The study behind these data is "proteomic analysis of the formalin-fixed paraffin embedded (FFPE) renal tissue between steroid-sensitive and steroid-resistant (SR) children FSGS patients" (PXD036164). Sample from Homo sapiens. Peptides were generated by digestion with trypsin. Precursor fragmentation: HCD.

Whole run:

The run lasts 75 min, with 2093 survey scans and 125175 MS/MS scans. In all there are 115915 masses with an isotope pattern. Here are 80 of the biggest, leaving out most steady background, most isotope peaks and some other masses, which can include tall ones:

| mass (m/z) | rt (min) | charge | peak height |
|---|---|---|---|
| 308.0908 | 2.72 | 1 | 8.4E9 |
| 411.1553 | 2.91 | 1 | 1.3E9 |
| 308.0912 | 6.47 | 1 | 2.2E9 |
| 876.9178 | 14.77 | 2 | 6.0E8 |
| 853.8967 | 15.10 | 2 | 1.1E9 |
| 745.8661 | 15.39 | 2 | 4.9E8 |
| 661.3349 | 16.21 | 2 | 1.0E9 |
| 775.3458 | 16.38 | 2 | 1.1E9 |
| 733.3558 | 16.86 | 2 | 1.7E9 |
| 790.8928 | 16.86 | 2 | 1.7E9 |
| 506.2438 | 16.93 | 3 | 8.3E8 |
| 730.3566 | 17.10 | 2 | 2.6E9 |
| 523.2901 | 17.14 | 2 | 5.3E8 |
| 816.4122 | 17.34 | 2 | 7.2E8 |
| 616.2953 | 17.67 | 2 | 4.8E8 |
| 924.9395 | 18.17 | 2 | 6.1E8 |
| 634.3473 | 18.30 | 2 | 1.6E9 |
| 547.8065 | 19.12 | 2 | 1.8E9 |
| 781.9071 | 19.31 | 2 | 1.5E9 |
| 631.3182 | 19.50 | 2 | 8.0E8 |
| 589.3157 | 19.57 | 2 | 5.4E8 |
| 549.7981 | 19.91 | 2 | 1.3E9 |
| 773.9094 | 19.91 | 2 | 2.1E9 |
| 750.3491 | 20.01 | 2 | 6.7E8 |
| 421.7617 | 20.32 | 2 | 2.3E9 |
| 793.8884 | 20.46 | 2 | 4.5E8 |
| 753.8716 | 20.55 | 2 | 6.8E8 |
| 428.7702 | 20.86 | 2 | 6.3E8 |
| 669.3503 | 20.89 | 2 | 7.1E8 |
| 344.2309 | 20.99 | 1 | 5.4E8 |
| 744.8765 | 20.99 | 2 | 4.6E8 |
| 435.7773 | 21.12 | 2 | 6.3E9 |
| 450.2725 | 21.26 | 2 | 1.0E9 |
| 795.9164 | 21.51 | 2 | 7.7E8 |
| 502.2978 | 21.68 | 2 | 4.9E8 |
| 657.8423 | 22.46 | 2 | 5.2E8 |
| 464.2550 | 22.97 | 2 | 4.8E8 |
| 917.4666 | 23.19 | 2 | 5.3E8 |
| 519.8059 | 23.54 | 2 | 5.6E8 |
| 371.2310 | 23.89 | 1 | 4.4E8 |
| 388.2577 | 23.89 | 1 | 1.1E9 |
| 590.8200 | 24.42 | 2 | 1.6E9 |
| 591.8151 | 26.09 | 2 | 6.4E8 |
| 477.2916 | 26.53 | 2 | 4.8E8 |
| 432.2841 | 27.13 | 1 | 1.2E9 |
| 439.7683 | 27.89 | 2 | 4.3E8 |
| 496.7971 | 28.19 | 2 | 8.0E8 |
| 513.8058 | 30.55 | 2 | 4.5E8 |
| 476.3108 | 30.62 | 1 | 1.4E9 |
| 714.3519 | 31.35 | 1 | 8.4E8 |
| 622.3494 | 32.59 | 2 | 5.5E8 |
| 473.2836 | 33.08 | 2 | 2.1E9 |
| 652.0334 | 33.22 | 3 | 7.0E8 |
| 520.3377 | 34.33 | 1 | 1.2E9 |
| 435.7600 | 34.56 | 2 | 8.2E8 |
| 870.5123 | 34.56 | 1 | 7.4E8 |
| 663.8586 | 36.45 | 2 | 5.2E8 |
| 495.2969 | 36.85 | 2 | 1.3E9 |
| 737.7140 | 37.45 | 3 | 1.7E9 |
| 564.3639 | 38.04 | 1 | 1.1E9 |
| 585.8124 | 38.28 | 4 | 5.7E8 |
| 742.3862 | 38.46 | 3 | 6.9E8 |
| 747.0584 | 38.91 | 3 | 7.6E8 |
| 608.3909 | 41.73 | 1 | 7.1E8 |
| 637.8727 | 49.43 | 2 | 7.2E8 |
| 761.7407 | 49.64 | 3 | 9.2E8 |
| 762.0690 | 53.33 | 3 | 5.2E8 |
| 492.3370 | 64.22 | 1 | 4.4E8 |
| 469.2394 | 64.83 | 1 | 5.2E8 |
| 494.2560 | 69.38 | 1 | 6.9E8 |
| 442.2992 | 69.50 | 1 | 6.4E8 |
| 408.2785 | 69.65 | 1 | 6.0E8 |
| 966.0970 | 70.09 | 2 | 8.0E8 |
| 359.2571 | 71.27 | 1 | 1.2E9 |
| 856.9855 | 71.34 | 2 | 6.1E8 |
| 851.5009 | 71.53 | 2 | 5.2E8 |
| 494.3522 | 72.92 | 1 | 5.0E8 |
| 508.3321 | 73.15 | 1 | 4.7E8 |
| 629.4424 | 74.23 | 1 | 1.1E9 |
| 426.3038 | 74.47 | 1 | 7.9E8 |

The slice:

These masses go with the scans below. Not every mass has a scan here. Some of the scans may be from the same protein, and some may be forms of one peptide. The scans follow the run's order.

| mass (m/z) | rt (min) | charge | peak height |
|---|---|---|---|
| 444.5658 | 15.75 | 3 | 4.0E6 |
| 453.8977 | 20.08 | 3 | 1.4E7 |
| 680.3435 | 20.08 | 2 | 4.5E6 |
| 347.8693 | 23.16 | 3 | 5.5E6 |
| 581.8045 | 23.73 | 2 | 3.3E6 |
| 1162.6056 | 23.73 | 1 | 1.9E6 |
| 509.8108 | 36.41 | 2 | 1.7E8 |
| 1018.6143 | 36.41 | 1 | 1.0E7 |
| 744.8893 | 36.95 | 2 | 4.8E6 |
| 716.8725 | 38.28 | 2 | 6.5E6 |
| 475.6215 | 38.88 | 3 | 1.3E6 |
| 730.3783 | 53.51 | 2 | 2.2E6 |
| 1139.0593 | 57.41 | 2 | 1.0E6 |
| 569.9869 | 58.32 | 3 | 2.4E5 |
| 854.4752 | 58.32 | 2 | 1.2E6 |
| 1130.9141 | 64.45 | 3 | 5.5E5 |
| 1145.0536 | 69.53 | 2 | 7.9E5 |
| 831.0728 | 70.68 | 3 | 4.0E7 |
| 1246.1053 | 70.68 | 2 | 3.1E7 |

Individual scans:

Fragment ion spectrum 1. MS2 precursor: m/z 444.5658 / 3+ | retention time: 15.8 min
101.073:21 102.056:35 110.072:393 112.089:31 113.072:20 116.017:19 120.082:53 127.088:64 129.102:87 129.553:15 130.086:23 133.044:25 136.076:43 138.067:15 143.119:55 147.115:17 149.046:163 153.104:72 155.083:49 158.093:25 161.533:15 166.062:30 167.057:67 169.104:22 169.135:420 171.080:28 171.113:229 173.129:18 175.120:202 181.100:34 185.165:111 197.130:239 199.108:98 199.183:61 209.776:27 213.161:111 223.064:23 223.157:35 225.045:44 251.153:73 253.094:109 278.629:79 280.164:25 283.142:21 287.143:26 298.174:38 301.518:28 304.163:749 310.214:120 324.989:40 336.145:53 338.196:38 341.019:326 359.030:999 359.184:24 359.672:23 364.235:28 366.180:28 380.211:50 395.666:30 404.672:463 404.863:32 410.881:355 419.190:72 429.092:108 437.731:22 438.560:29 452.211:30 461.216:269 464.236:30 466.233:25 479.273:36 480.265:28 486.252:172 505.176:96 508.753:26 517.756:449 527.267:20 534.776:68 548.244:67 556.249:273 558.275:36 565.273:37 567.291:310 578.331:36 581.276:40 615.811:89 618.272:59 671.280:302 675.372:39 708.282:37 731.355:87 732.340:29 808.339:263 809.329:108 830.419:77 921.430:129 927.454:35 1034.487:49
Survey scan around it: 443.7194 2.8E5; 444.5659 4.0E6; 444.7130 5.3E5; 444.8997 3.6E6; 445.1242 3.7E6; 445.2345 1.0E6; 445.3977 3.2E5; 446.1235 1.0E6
Best candidate: TPVLLHDHDER (very strong)
From: Aminoacylase-1 (ACY1, Q03154)
Labelled peaks:
304.163  y2
404.672  y6^2
517.756  y8^2
169.135  int(PV-CO)
110.072  imm(H)
410.881  y10^3
567.291  y9^2
671.280  y5
556.249  y4
461.216  y7^2
808.339  y6
197.130  int(PV)
171.113  a2
175.120  y1
921.430  y7
310.214  int(PVL)
213.161  int(VL)
185.165  int(VL-CO)
253.094  int(HD)
199.108  b2
615.811  y10^2
278.629  y4^2
251.153  int(LH)
419.190  y3
336.145  y5^2
298.174  b3
223.157  int(LH-CO)
102.056  imm(E)
181.100  b2-H2O
112.089  imm(R-NH3)
395.666  y6-H2O^2
452.211  y7-H2O^2
438.560  parent-H2O^3
364.235  int(LLH)
366.180  int(LHD)
508.753  y8-H2O^2
280.164  b3-H2O
158.093  y1-NH3

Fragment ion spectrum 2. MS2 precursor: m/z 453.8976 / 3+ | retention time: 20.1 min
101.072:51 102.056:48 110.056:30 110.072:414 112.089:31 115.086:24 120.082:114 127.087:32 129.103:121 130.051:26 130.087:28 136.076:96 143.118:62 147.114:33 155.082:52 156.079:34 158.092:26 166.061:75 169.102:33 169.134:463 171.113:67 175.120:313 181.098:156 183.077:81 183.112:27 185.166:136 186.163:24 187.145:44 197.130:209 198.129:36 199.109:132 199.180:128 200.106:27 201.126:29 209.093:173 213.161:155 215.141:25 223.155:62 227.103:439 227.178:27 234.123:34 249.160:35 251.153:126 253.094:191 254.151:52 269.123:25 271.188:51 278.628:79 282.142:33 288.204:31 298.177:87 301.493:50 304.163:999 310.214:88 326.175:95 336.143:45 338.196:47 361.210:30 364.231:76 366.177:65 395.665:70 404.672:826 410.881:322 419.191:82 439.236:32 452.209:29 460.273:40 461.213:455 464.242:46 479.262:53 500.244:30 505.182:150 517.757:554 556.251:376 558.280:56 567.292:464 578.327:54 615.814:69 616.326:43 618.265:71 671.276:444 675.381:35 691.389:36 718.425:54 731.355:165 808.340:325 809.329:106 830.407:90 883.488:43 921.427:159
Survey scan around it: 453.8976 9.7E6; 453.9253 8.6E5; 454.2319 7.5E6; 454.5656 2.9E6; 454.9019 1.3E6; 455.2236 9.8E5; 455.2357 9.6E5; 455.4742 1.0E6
Relative to scan 1, the neutral mass is about 28.00 Da heavier. The peaks in common include scan 1's y6, y6^2, y7, y7^2, y8^2, y9^2, y10^2 and y10^3. Moved by the same mass: scan 1's b2 to 227.103, b3 to 326.175.
Best candidate: (fo)-TPVLLHDHDER (strong)
From: Aminoacylase-1 (ACY1, Q03154)
Labelled peaks:
304.163  y2
404.672  y6^2
517.757  y8^2
567.292  y9^2
169.134  int(PV-CO)
461.213  y7^2
671.276  y5
227.103  b2
110.072  imm(H)
556.251  y4
808.340  y6
410.881  y10^3
175.120  y1
197.130  int(PV)
253.094  int(HD)
209.093  b2-H2O
921.427  y7
213.161  int(VL)
505.182  int(HDHD)
185.166  int(VL-CO)
199.109  a2
199.180  int(LL-CO)
251.153  int(LH)
326.175  b3
310.214  int(PVL)
298.177  a3
419.191  y3
278.628  y4^2
395.665  y6-H2O^2
615.814  y10^2
366.177  int(LHD)
223.155  int(LH-CO)
558.280  y9-H2O^2
479.262  int(LLHD)
102.056  a1
336.143  y5^2
675.381  int(PVLLHD)
112.089  imm(R-NH3)
452.209  y7-H2O^2
227.178  int(LL)
158.092  y1-NH3
130.051  b1

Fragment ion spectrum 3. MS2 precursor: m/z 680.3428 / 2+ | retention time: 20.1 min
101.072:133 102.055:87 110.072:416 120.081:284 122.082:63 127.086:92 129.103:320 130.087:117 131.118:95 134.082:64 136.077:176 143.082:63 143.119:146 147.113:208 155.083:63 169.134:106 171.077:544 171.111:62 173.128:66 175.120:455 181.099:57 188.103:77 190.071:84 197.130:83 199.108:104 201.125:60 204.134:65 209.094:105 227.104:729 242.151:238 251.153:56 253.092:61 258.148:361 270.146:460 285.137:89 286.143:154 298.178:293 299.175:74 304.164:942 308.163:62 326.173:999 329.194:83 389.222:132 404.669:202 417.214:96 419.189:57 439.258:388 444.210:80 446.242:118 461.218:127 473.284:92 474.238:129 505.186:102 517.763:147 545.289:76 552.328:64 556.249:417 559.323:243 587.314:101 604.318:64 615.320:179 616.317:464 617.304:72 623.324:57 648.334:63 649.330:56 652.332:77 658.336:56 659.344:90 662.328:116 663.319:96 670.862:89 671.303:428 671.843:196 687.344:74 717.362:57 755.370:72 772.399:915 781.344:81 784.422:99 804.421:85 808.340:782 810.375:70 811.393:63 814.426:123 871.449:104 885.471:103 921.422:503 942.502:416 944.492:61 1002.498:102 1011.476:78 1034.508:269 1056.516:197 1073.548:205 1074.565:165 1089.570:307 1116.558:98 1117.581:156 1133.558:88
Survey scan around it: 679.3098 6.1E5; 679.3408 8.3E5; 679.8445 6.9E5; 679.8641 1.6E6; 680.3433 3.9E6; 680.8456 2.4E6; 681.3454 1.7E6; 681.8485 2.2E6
The same neutral mass as scan 2, in a different charge state and at about the same time. The peaks in common include that scan's y2, y3, y4, y6, y6^2, y7, y7^2 and y8^2.
Best candidate: (fo)-TPVLLHDHDER (moderate)
From: Aminoacylase-1 (ACY1, Q03154), if the peptide is right
Labelled peaks:
326.173  b3
304.164  y2
808.340  y6
227.104  b2
921.422  y7
175.120  y1
556.249  y4
110.072  imm(H)
439.258  b4
298.178  a3
1034.508  y8
404.669  y6^2
1056.516  b9
517.763  y8^2
461.218  y7^2
169.134  int(PV-CO)
209.094  b2-H2O
199.108  a2
1116.558  y9-NH3
102.055  a1
804.421  b7
197.130  int(PV)
308.163  b3-H2O
253.092  int(HD)
419.189  y3
251.153  int(LH)

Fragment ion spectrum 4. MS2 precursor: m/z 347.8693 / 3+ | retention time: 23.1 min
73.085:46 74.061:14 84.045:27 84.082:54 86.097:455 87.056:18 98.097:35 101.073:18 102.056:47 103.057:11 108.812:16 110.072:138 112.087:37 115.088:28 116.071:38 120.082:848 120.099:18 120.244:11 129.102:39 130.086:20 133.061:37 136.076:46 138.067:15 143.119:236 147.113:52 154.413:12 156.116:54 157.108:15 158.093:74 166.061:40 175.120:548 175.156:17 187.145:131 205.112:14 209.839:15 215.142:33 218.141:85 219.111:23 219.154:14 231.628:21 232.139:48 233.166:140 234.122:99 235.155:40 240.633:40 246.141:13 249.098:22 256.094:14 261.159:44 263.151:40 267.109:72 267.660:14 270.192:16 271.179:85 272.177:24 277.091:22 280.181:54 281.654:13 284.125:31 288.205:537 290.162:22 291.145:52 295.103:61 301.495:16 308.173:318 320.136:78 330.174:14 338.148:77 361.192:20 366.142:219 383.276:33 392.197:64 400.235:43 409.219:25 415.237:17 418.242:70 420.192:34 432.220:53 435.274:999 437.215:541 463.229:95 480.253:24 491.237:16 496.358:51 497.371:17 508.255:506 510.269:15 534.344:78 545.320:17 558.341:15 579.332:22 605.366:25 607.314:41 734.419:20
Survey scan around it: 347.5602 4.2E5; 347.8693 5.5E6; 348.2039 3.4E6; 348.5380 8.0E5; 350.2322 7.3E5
Best candidate: (cam)-LHEAVFLR (weak); or LH(cam)EAVFLR (very weak)
From: Aminoacylase-1 (ACY1, Q03154), if the peptide is right
Labelled peaks for the first candidate:
435.274  y3
120.082  imm(F)
175.120  y1
437.215  b3
288.205  y2
508.255  b4
86.097  imm(L/I)
308.173  b2
143.119  a1
233.166  int(FL-CO)
110.072  imm(H)
218.141  y3^2
271.179  y2-NH3
534.344  y4
320.136  int(HEA-H2O)
338.148  int(HEA)
158.093  y1-NH3
267.109  int(HE)
418.242  y3-NH3
280.181  a2
102.056  imm(E)
261.159  int(FL)
607.314  b5
112.087  imm(R-NH3)
84.045  imm(E-H2O)
409.219  a3
219.111  b3^2
249.098  int(HE-H2O)
290.162  b2-H2O
734.419  y6
270.192  y2-H2O
157.108  y1-H2O

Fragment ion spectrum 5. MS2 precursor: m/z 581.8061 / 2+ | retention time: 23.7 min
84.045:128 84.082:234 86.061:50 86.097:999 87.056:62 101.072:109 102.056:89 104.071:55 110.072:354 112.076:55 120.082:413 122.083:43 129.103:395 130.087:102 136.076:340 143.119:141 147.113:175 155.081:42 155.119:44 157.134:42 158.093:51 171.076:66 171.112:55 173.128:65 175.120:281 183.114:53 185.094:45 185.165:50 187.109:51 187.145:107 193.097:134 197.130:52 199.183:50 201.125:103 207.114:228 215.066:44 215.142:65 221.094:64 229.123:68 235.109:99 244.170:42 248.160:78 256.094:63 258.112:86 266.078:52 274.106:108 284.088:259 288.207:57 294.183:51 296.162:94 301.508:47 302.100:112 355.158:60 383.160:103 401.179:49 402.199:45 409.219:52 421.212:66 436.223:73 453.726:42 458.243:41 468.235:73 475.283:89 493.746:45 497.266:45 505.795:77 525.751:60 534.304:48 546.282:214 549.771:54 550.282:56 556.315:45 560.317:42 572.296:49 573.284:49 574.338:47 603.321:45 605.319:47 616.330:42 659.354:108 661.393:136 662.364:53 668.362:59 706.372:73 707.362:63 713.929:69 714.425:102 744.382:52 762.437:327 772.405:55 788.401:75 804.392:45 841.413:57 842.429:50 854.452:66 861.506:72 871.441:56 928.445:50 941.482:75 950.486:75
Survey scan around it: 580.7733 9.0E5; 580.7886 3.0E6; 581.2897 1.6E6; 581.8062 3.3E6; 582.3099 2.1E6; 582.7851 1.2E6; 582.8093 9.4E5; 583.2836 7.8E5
Best candidate: (fo)-EGSVTSVNLTK (strong)
From: Aminoacylase-1 (ACY1, Q03154)
Labelled peaks:
86.097  imm(L/I)
129.103  y1-H2O
762.437  y7
284.088  b3-H2O
84.082  imm(K-NH3)
147.113  y1
661.393  y6
84.045  imm(E-H2O)
302.100  b3
274.106  a3
383.160  b4-H2O
130.087  y1-NH3
102.056  imm(E)
475.283  y4
248.160  y2
861.506  y8
87.056  imm(N)
573.284  parent-NH3^2
402.199  int(TSVN)
215.066  b2

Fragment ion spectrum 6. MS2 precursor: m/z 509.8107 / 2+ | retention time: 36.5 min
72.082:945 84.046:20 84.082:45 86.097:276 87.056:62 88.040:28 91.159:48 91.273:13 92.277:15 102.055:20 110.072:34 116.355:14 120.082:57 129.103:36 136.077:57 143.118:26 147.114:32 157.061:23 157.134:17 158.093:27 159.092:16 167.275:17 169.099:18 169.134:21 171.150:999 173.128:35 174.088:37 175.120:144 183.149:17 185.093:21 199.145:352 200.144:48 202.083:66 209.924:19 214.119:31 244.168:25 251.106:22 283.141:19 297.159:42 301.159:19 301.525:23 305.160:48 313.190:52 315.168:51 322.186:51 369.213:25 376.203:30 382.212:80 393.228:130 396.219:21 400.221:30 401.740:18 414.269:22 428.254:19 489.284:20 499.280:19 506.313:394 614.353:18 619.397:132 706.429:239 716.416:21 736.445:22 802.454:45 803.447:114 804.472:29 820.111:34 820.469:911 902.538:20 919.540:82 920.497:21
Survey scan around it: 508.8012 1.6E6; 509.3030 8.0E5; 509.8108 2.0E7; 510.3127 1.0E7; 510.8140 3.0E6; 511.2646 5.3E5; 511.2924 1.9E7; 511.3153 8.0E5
Best candidate: VVNSILAFR (very strong)
From: Aminoacylase-1 (ACY1, Q03154)
Labelled peaks:
171.150  a2
72.082  imm(V)
820.469  y7
506.313  y4
199.145  b2
86.097  imm(L/I)
706.429  y6
175.120  y1
619.397  y5
393.228  y3
803.447  y7-NH3
919.540  y8
382.212  b4-H2O
202.083  int(NS)
87.056  imm(N)
120.082  imm(F)
313.190  b3
315.168  int(NSI)
322.186  y2
305.160  y2-NH3
802.454  y7-H2O
297.159  int(NSI-H2O)
174.088  int(NS-CO)
214.119  int(VN)
400.221  b4
376.203  y3-NH3
158.093  y1-NH3
489.284  y4-NH3
428.254  int(NSIL)
401.740  y7-H2O^2

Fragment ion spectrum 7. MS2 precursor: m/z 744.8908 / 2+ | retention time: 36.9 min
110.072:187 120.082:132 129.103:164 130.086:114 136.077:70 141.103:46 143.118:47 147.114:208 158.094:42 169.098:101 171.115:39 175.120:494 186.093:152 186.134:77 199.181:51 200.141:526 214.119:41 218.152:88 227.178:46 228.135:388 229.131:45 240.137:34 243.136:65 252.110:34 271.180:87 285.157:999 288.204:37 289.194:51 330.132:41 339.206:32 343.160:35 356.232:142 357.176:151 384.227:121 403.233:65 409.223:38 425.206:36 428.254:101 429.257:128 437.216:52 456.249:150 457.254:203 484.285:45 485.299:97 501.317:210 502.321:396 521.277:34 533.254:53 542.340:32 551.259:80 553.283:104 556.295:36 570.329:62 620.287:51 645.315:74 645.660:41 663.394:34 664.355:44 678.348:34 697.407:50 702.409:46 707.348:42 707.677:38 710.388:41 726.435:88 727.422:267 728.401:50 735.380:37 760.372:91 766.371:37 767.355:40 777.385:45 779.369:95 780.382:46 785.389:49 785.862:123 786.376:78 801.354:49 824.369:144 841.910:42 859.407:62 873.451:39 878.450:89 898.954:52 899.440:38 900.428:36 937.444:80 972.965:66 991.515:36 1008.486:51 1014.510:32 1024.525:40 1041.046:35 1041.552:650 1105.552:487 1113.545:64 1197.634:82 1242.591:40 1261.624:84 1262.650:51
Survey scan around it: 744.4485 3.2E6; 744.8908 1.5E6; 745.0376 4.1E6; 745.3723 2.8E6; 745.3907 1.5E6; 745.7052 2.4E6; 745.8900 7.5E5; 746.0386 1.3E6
Best candidate: (cam)-AVGVPALGFSPM(ox)NR (weak); or (cam)-AVGVPALGFSP(ox)MNR (very weak)
From: Aminoacylase-1 (ACY1, Q03154), if the peptide is right
Labelled peaks for the first candidate:
285.157  b3
1041.552  y10-CH4SO
200.141  a2
175.120  y1
1105.552  y10
228.135  b2
824.369  y7
356.232  a4
120.082  imm(F)
384.227  b4
553.283  y10^2
533.254  y4
620.287  y5
1008.486  y9
158.094  y1-NH3
767.355  y6
521.277  y10-CH4SO^2
339.206  int(PALG)

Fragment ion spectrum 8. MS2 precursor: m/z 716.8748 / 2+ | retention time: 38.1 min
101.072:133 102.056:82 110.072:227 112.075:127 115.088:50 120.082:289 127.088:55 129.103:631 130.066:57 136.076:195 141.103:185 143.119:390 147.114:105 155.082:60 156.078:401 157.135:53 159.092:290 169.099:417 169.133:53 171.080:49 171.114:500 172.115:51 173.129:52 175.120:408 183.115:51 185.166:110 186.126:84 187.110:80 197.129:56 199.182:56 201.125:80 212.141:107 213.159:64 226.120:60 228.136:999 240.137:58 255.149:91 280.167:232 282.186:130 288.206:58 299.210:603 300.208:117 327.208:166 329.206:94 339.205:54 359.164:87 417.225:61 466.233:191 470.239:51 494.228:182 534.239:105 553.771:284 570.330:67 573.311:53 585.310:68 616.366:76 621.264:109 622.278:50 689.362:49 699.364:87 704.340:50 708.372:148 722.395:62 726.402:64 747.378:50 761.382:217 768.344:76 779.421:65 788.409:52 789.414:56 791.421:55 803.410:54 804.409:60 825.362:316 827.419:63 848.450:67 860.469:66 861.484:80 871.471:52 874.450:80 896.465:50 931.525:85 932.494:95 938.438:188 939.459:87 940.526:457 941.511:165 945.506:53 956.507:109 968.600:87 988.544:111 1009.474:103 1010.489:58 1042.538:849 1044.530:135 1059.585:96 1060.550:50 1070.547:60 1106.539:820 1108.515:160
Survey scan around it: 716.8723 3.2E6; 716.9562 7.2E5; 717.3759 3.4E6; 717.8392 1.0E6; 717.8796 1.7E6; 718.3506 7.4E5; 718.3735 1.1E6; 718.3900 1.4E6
Best candidate: AVGVPALGFSPM(ox)N(deam)R (moderate); or AVGVPALGFSP(ox)MN(deam)R (very weak)
From: Aminoacylase-1 (ACY1, Q03154)
Labelled peaks for the first candidate:
228.136  b3
1042.538  y10-CH4SO
1106.539  y10
299.210  a4
171.114  b2
175.120  y1
143.119  a2
825.362  y7
120.082  imm(F)
553.771  y10^2
938.438  y8
327.208  b4
621.264  y5
534.239  y4
1009.474  y9
874.450  y8-CH4SO
768.344  y6
339.205  int(PALG)
470.239  y4-CH4SO
704.340  y6-CH4SO

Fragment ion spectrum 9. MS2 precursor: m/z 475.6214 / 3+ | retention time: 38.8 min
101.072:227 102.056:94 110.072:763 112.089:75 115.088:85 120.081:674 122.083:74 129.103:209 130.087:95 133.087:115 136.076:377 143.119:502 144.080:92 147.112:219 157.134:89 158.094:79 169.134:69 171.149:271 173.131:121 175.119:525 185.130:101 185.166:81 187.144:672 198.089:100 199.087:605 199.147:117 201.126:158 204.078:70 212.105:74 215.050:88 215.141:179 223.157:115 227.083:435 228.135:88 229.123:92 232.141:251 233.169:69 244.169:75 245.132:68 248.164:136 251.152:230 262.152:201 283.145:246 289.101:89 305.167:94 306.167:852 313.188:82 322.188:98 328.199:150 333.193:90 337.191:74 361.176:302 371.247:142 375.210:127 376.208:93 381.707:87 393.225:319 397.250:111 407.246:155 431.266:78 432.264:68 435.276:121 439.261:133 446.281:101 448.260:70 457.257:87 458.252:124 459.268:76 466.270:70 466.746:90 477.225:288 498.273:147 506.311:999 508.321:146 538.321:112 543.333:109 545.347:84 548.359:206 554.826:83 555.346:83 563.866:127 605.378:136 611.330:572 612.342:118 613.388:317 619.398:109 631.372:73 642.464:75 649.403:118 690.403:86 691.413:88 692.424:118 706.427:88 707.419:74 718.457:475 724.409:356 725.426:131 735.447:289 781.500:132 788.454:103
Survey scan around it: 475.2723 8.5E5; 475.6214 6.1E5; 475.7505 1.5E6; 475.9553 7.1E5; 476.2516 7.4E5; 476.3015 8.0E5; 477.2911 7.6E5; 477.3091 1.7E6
Relative to scan 6, this peptide measures about 406.24 Da heavier. The peaks in common include that scan's y1, y2, y3, y5 and y6. Shifted by that mass: that scan's b2 to 605.378 (b5 here).
Best candidate: LHK(fo)VVNSILAFR (moderate); or (fo)-LHKVVNSILAFR (very weak)
From: Aminoacylase-1 (ACY1, Q03154)
Labelled peaks for the first candidate:
506.311  b4
110.072  imm(H)
120.081  imm(F)
175.119  y1
393.225  y3
251.152  b2
407.246  b3
605.378  b5
223.157  a2
619.398  y5
543.333  b10-H2O^2
788.454  b7-H2O
322.188  y2
305.167  y2-NH3
706.427  y6
313.188  int(VVN)
158.094  y1-NH3

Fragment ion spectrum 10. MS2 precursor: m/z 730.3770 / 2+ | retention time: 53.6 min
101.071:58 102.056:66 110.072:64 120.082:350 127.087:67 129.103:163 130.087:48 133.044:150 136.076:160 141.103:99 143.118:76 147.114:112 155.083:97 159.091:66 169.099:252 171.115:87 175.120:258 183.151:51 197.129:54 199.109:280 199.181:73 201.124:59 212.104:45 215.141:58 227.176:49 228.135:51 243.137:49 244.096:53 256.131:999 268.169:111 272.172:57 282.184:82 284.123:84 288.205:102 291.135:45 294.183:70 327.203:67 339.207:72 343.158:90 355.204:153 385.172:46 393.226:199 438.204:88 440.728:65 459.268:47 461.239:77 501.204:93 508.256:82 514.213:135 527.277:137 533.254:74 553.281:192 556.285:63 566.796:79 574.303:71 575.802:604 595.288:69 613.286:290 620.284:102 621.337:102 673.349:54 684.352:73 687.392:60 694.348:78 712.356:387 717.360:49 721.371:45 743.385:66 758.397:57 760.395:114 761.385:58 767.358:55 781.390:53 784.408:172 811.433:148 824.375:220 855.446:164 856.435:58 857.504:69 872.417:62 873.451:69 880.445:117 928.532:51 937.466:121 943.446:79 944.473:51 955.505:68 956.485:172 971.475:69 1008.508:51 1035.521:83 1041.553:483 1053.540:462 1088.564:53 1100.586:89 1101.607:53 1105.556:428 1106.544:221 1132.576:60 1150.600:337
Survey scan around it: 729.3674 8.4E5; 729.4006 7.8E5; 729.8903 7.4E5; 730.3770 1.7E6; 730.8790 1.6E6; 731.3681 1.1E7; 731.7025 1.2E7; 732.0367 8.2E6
Best candidate: (fo)-AVGVPALGFSPM(ox)NR (moderate); or (fo)-AVGVPALGFSP(ox)MNR (very weak)
From: Aminoacylase-1 (ACY1, Q03154)
Labelled peaks for the first candidate:
256.131  b3
1041.553  y10-CH4SO
1105.556  y10
120.082  imm(F)
199.109  b2
175.120  y1
824.375  y7
553.281  y10^2
355.204  b4
937.466  y8
268.169  int(VPA)
620.284  y5
171.115  a2
282.184  int(PAL)
533.254  y4
339.207  int(PALG)
327.203  a4
556.285  y5-CH4SO
767.358  y6
1008.508  y9
228.135  a3
721.371  parent-H2O^2

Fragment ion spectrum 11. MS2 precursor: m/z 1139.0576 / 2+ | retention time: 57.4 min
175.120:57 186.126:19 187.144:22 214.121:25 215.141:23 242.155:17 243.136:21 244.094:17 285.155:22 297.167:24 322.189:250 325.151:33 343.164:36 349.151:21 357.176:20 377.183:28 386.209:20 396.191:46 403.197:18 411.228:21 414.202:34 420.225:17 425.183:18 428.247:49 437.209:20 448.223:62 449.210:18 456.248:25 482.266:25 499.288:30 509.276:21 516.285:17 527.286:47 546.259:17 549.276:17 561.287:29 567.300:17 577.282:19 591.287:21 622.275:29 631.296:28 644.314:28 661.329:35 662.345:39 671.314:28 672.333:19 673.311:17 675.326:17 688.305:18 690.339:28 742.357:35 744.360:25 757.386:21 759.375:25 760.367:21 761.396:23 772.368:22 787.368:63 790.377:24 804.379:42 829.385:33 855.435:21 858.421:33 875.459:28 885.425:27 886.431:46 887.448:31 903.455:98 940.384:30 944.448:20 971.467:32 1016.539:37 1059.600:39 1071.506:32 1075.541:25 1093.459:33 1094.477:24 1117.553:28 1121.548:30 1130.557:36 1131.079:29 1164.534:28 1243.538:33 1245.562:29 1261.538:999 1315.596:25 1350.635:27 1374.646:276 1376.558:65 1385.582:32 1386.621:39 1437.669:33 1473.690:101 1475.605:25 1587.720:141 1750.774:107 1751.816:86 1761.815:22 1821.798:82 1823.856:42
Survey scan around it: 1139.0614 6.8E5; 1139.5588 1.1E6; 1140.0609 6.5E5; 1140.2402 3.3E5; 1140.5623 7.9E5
Best candidate: LEGGVAYNVIPATM(diox)SASFDFR (strong)
From: Aminoacylase-1 (ACY1, Q03154)
Labelled peaks:
1261.538  y11
1374.646  y12
322.189  y2
1587.720  y14
1473.690  y13
903.455  b9
787.368  b8-NH3
175.120  y1
428.247  a5
527.286  b6
886.431  b9-NH3
1823.856  b18-NH3
804.379  b8
662.345  a7
1016.539  b10
742.357  y6
1243.538  y11-H2O
1093.459  y9
829.385  y7
499.288  a6
622.275  y11-H2O^2
377.183  int(YNV)
875.459  a9
690.339  b7
671.314  y5
456.248  b5
215.141  a2
285.155  int(GGVA)
509.276  b6-H2O
349.151  int(AYN)
243.136  b2
437.209  y3
357.176  b4
672.333  b7-H2O
244.094  int(EGG)

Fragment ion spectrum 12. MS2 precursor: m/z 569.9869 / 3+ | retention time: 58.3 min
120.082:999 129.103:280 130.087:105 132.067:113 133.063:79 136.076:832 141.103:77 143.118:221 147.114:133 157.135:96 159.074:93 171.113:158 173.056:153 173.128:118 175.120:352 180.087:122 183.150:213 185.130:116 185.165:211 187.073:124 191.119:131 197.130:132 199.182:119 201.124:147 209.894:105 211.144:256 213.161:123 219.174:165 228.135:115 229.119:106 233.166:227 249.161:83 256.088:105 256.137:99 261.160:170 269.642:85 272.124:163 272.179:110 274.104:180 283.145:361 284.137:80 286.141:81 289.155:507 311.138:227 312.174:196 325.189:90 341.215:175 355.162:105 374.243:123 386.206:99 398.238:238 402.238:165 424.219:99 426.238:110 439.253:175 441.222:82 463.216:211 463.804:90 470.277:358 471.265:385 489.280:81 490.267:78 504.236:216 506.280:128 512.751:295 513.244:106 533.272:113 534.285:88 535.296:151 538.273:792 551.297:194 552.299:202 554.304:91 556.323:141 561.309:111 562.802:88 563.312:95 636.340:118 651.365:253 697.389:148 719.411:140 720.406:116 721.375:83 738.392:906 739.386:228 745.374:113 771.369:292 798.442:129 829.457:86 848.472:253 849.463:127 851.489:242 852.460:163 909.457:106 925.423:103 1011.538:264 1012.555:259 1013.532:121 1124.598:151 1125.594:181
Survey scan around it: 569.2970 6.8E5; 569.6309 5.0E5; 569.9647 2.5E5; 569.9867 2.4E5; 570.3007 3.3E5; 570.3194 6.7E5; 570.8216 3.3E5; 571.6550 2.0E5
Best candidate: DASVPLIDVTNLPTPR (strong)
From: Exocyst complex component 4 (EXOC4, Q96A65)
Labelled peaks:
470.277  y4
175.120  y1
1011.538  b10
1012.555  y9
1125.594  b11
274.104  b3
697.389  y6
798.442  y7
187.073  b2
355.162  b4-H2O
563.312  y10^2
159.074  a2
554.304  y10-H2O^2

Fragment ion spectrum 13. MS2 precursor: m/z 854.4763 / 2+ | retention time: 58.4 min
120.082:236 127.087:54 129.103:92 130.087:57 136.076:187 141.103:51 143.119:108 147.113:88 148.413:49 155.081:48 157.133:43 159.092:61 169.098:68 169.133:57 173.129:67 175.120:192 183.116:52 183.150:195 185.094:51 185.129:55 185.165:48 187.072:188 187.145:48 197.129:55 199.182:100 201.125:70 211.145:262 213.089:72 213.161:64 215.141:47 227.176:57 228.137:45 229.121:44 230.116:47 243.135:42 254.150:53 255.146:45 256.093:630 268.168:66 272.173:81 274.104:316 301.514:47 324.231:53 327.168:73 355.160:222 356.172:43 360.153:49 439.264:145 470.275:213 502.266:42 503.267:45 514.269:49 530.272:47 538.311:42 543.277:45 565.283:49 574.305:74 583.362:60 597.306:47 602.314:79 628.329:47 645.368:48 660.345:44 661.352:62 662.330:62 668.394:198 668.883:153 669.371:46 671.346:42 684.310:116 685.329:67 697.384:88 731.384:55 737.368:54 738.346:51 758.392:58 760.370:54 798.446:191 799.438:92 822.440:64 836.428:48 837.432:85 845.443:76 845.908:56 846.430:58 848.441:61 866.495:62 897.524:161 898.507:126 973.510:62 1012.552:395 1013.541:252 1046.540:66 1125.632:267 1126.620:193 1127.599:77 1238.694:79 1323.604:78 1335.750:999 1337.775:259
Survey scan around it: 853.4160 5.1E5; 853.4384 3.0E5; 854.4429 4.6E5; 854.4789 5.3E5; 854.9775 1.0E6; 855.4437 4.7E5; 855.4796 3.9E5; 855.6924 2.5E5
Same neutral mass as scan 12, in a different charge state and at about the same time. Shared peaks include that scan's b2, b3, y1, y4, y7 and y9.
Best candidate: DASVPLIDVTNLPTPR (very strong)
From: Exocyst complex component 4 (EXOC4, Q96A65)
Labelled peaks:
1335.750  y12
256.093  b3-H2O
1012.552  y9
274.104  b3
1125.632  y10
355.160  b4-H2O
470.275  y4
668.394  y12^2
175.120  y1
798.446  y7
187.072  b2
897.524  y8
272.173  y2
1238.694  y11
583.362  y5
324.231  int(PLI)
255.146  y2-NH3

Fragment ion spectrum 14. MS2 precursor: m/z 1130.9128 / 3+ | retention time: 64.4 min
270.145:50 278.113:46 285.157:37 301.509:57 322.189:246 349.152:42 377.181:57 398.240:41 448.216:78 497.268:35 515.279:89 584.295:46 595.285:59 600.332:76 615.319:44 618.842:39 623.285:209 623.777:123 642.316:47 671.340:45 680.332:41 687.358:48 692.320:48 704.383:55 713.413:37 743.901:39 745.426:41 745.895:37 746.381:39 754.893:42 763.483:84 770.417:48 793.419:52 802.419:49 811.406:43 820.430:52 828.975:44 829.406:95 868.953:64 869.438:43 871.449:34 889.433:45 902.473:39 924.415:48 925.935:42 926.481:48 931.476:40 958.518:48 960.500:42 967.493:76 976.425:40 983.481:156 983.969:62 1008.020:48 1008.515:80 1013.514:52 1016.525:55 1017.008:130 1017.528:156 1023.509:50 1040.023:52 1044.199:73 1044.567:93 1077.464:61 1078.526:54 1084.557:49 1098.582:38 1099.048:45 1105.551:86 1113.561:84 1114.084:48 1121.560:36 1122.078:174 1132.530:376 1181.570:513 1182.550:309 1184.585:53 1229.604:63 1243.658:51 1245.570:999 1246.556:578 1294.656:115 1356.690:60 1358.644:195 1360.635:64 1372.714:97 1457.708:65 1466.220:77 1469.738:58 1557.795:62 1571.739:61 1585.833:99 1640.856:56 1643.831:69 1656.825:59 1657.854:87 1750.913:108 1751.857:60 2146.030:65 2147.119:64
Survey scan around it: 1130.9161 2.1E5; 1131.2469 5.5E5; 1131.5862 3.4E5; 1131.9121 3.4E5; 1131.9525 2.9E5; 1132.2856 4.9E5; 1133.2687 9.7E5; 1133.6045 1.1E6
Best candidate: EGSVTSVNLTKLE(me)GGVAYNVIPATM(ox)SASFDFR (very weak); or EGSVTSVNLTK(me)LEGGVAYNVIPATM(ox)SASFDFR (very weak)
From: Aminoacylase-1 (ACY1, Q03154), if the peptide is right
Labelled peaks for the first candidate:
1245.570  y11
322.189  y2
623.285  y11^2
1358.644  y12
1122.078  b22^2
1585.833  b16
1372.714  b13
1008.515  b20-NH3^2
448.216  int(VAYN)
967.493  b19^2
1457.708  y13
1571.739  y14
1077.464  y9
1469.738  b15-NH3
377.181  int(YNV)
820.430  b17-NH3^2
793.419  b16^2
270.145  int(PAT)
1008.020  b20-H2O^2
642.316  b7-H2O
869.438  b9-H2O
349.152  int(AYN)
976.425  y8
743.901  b15^2
1098.582  b11-H2O
285.157  int(GGVA)

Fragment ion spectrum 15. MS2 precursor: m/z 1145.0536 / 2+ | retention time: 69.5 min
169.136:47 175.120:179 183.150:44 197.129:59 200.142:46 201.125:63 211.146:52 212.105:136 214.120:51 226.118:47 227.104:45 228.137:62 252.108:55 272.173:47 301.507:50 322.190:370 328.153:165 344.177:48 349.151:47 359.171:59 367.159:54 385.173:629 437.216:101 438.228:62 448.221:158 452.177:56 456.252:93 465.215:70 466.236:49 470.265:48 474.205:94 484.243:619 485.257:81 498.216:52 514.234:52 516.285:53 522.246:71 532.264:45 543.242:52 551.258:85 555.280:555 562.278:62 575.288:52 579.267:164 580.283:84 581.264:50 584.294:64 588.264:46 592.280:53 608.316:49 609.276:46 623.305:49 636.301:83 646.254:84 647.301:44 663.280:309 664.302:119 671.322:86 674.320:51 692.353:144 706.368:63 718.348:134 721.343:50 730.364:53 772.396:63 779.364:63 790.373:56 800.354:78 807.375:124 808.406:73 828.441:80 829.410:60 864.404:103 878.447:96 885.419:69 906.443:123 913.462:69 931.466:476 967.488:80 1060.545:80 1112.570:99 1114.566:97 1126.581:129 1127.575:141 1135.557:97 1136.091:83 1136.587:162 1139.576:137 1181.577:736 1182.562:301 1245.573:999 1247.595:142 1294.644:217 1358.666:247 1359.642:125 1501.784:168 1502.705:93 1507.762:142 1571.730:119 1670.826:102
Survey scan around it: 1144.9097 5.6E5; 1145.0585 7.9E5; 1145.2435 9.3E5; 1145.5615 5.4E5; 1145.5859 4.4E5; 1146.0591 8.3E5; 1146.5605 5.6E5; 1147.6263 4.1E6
Against scan 11, the neutral mass is about 11.99 Da heavier. The peaks in common include scan 11's y1, y2, y3 and y5.
Best candidate: (fo)-LEGGVAYNVIPATM(ox)SASFDFR (strong); or (fo)-LEGGVAYNVIP(ox)ATMSASFDFR (very weak)
From: Aminoacylase-1 (ACY1, Q03154)
Labelled peaks for the first candidate:
1245.573  y11
385.173  b4
484.243  b5
555.280  b6
931.466  b9
322.190  y2
1358.666  y12
175.120  y1
328.153  b3
448.221  int(VAYN)
1507.762  y14-CH4SO
718.348  b7
1670.826  y15-CH4SO
437.216  y3
456.252  a5
671.322  y5
913.462  b9-H2O
584.294  y4
228.137  int(GVA)
367.159  b4-H2O
214.120  int(GGV)
466.236  b5-H2O
349.151  int(AYN)

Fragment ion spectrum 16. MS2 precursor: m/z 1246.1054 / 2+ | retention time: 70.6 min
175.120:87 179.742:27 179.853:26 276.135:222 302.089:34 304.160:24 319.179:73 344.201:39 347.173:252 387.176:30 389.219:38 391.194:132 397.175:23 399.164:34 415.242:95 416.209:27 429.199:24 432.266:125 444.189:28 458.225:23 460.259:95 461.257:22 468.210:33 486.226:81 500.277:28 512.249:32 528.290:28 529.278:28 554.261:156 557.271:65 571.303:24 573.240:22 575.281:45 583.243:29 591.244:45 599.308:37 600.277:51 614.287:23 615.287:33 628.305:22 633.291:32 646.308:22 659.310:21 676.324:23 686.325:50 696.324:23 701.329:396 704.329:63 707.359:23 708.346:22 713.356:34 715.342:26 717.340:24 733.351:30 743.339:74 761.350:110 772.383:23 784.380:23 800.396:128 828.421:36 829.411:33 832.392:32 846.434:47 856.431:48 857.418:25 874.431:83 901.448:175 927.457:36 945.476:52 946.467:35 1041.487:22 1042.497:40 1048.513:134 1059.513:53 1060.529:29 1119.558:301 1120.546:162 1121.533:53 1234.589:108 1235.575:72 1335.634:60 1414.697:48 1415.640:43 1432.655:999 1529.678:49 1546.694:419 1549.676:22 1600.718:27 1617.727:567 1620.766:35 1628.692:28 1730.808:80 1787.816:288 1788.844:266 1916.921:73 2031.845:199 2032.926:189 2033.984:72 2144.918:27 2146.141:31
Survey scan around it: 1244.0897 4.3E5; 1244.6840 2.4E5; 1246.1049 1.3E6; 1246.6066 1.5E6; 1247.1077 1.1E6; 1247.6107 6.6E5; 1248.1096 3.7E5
Best candidate: AGFALDEGIANPTDAFTVFYSER (very strong)
From: Aminoacylase-1 (ACY1, Q03154)
Labelled peaks:
1432.655  y12
1617.727  y14
1546.694  y13
701.329  y5
1119.558  y9
347.173  b4
276.135  b3
901.448  y7
554.261  y4
1048.513  y8
391.194  y3
800.396  y6
432.266  a5
761.350  b8
1234.589  y10
460.259  b5
175.120  y1
874.431  b9
1730.808  y15
743.339  b8-H2O
319.179  a4
1916.921  y17
557.271  b6-H2O
704.329  b7
1335.634  y11
1059.513  b11
945.476  b10
686.325  b7-H2O
1529.678  y13-NH3
856.431  b9-H2O
846.434  a9
575.281  b6
1415.640  y12-NH3
1042.497  b11-NH3
389.219  int(GFAL)
927.457  b10-H2O
633.291  int(PTDAFT)
733.351  a8
1600.718  y14-NH3
857.418  y15-NH3^2
429.199  int(ALDE)
304.160  y2
1041.487  b11-H2O
659.310  y11-H2O^2

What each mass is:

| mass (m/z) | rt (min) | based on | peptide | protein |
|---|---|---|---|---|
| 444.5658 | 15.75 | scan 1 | TPVLLHDHDER | ACY1 |
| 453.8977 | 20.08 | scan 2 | (fo)-TPVLLHDHDER | ACY1 |
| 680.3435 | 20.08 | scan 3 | (fo)-TPVLLHDHDER (uncertain) | ACY1, if the peptide is right |
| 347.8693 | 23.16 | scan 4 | (cam)-LHEAVFLR (uncertain) | ACY1, if the peptide is right |
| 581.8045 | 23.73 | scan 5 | (fo)-EGSVTSVNLTK | ACY1 |
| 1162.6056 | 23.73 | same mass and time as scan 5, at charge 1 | (fo)-EGSVTSVNLTK | ACY1 |
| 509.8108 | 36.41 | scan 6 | VVNSILAFR | ACY1 |
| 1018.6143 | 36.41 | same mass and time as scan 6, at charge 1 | VVNSILAFR | ACY1 |
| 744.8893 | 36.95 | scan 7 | (cam)-AVGVPALGFSPM(ox)NR (only a guess) | ACY1, if the peptide is right |
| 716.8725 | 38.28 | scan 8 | AVGVPALGFSPM(ox)N(deam)R (site uncertain) | ACY1 |
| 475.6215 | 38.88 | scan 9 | LHK(fo)VVNSILAFR (site uncertain) | ACY1 |
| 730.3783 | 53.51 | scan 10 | (fo)-AVGVPALGFSPM(ox)NR (site uncertain) | ACY1 |
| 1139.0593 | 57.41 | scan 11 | LEGGVAYNVIPATM(diox)SASFDFR | ACY1 |
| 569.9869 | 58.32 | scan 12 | DASVPLIDVTNLPTPR | EXOC4 |
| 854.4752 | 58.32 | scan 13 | DASVPLIDVTNLPTPR | EXOC4 |
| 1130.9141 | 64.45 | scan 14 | EGSVTSVNLTKLE(me)GGVAYNVIPATM(ox)SASFDFR (only a guess) | ACY1, if the peptide is right |
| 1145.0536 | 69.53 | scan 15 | (fo)-LEGGVAYNVIPATM(ox)SASFDFR (site uncertain) | ACY1 |
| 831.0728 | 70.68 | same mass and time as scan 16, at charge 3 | AGFALDEGIANPTDAFTVFYSER | ACY1 |
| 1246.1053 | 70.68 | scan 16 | AGFALDEGIANPTDAFTVFYSER | ACY1 |

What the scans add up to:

- Scans 1, 2, 5, 6, 8, 9, 10, 11, 15 and 16: 7 peptides of Aminoacylase-1 (ACY1, Q03154). These scans cover residues 169-191, 219-230, 245-276 and 354-378 of its 408 residues. Scans 3, 4, 7 and 14 may belong here too.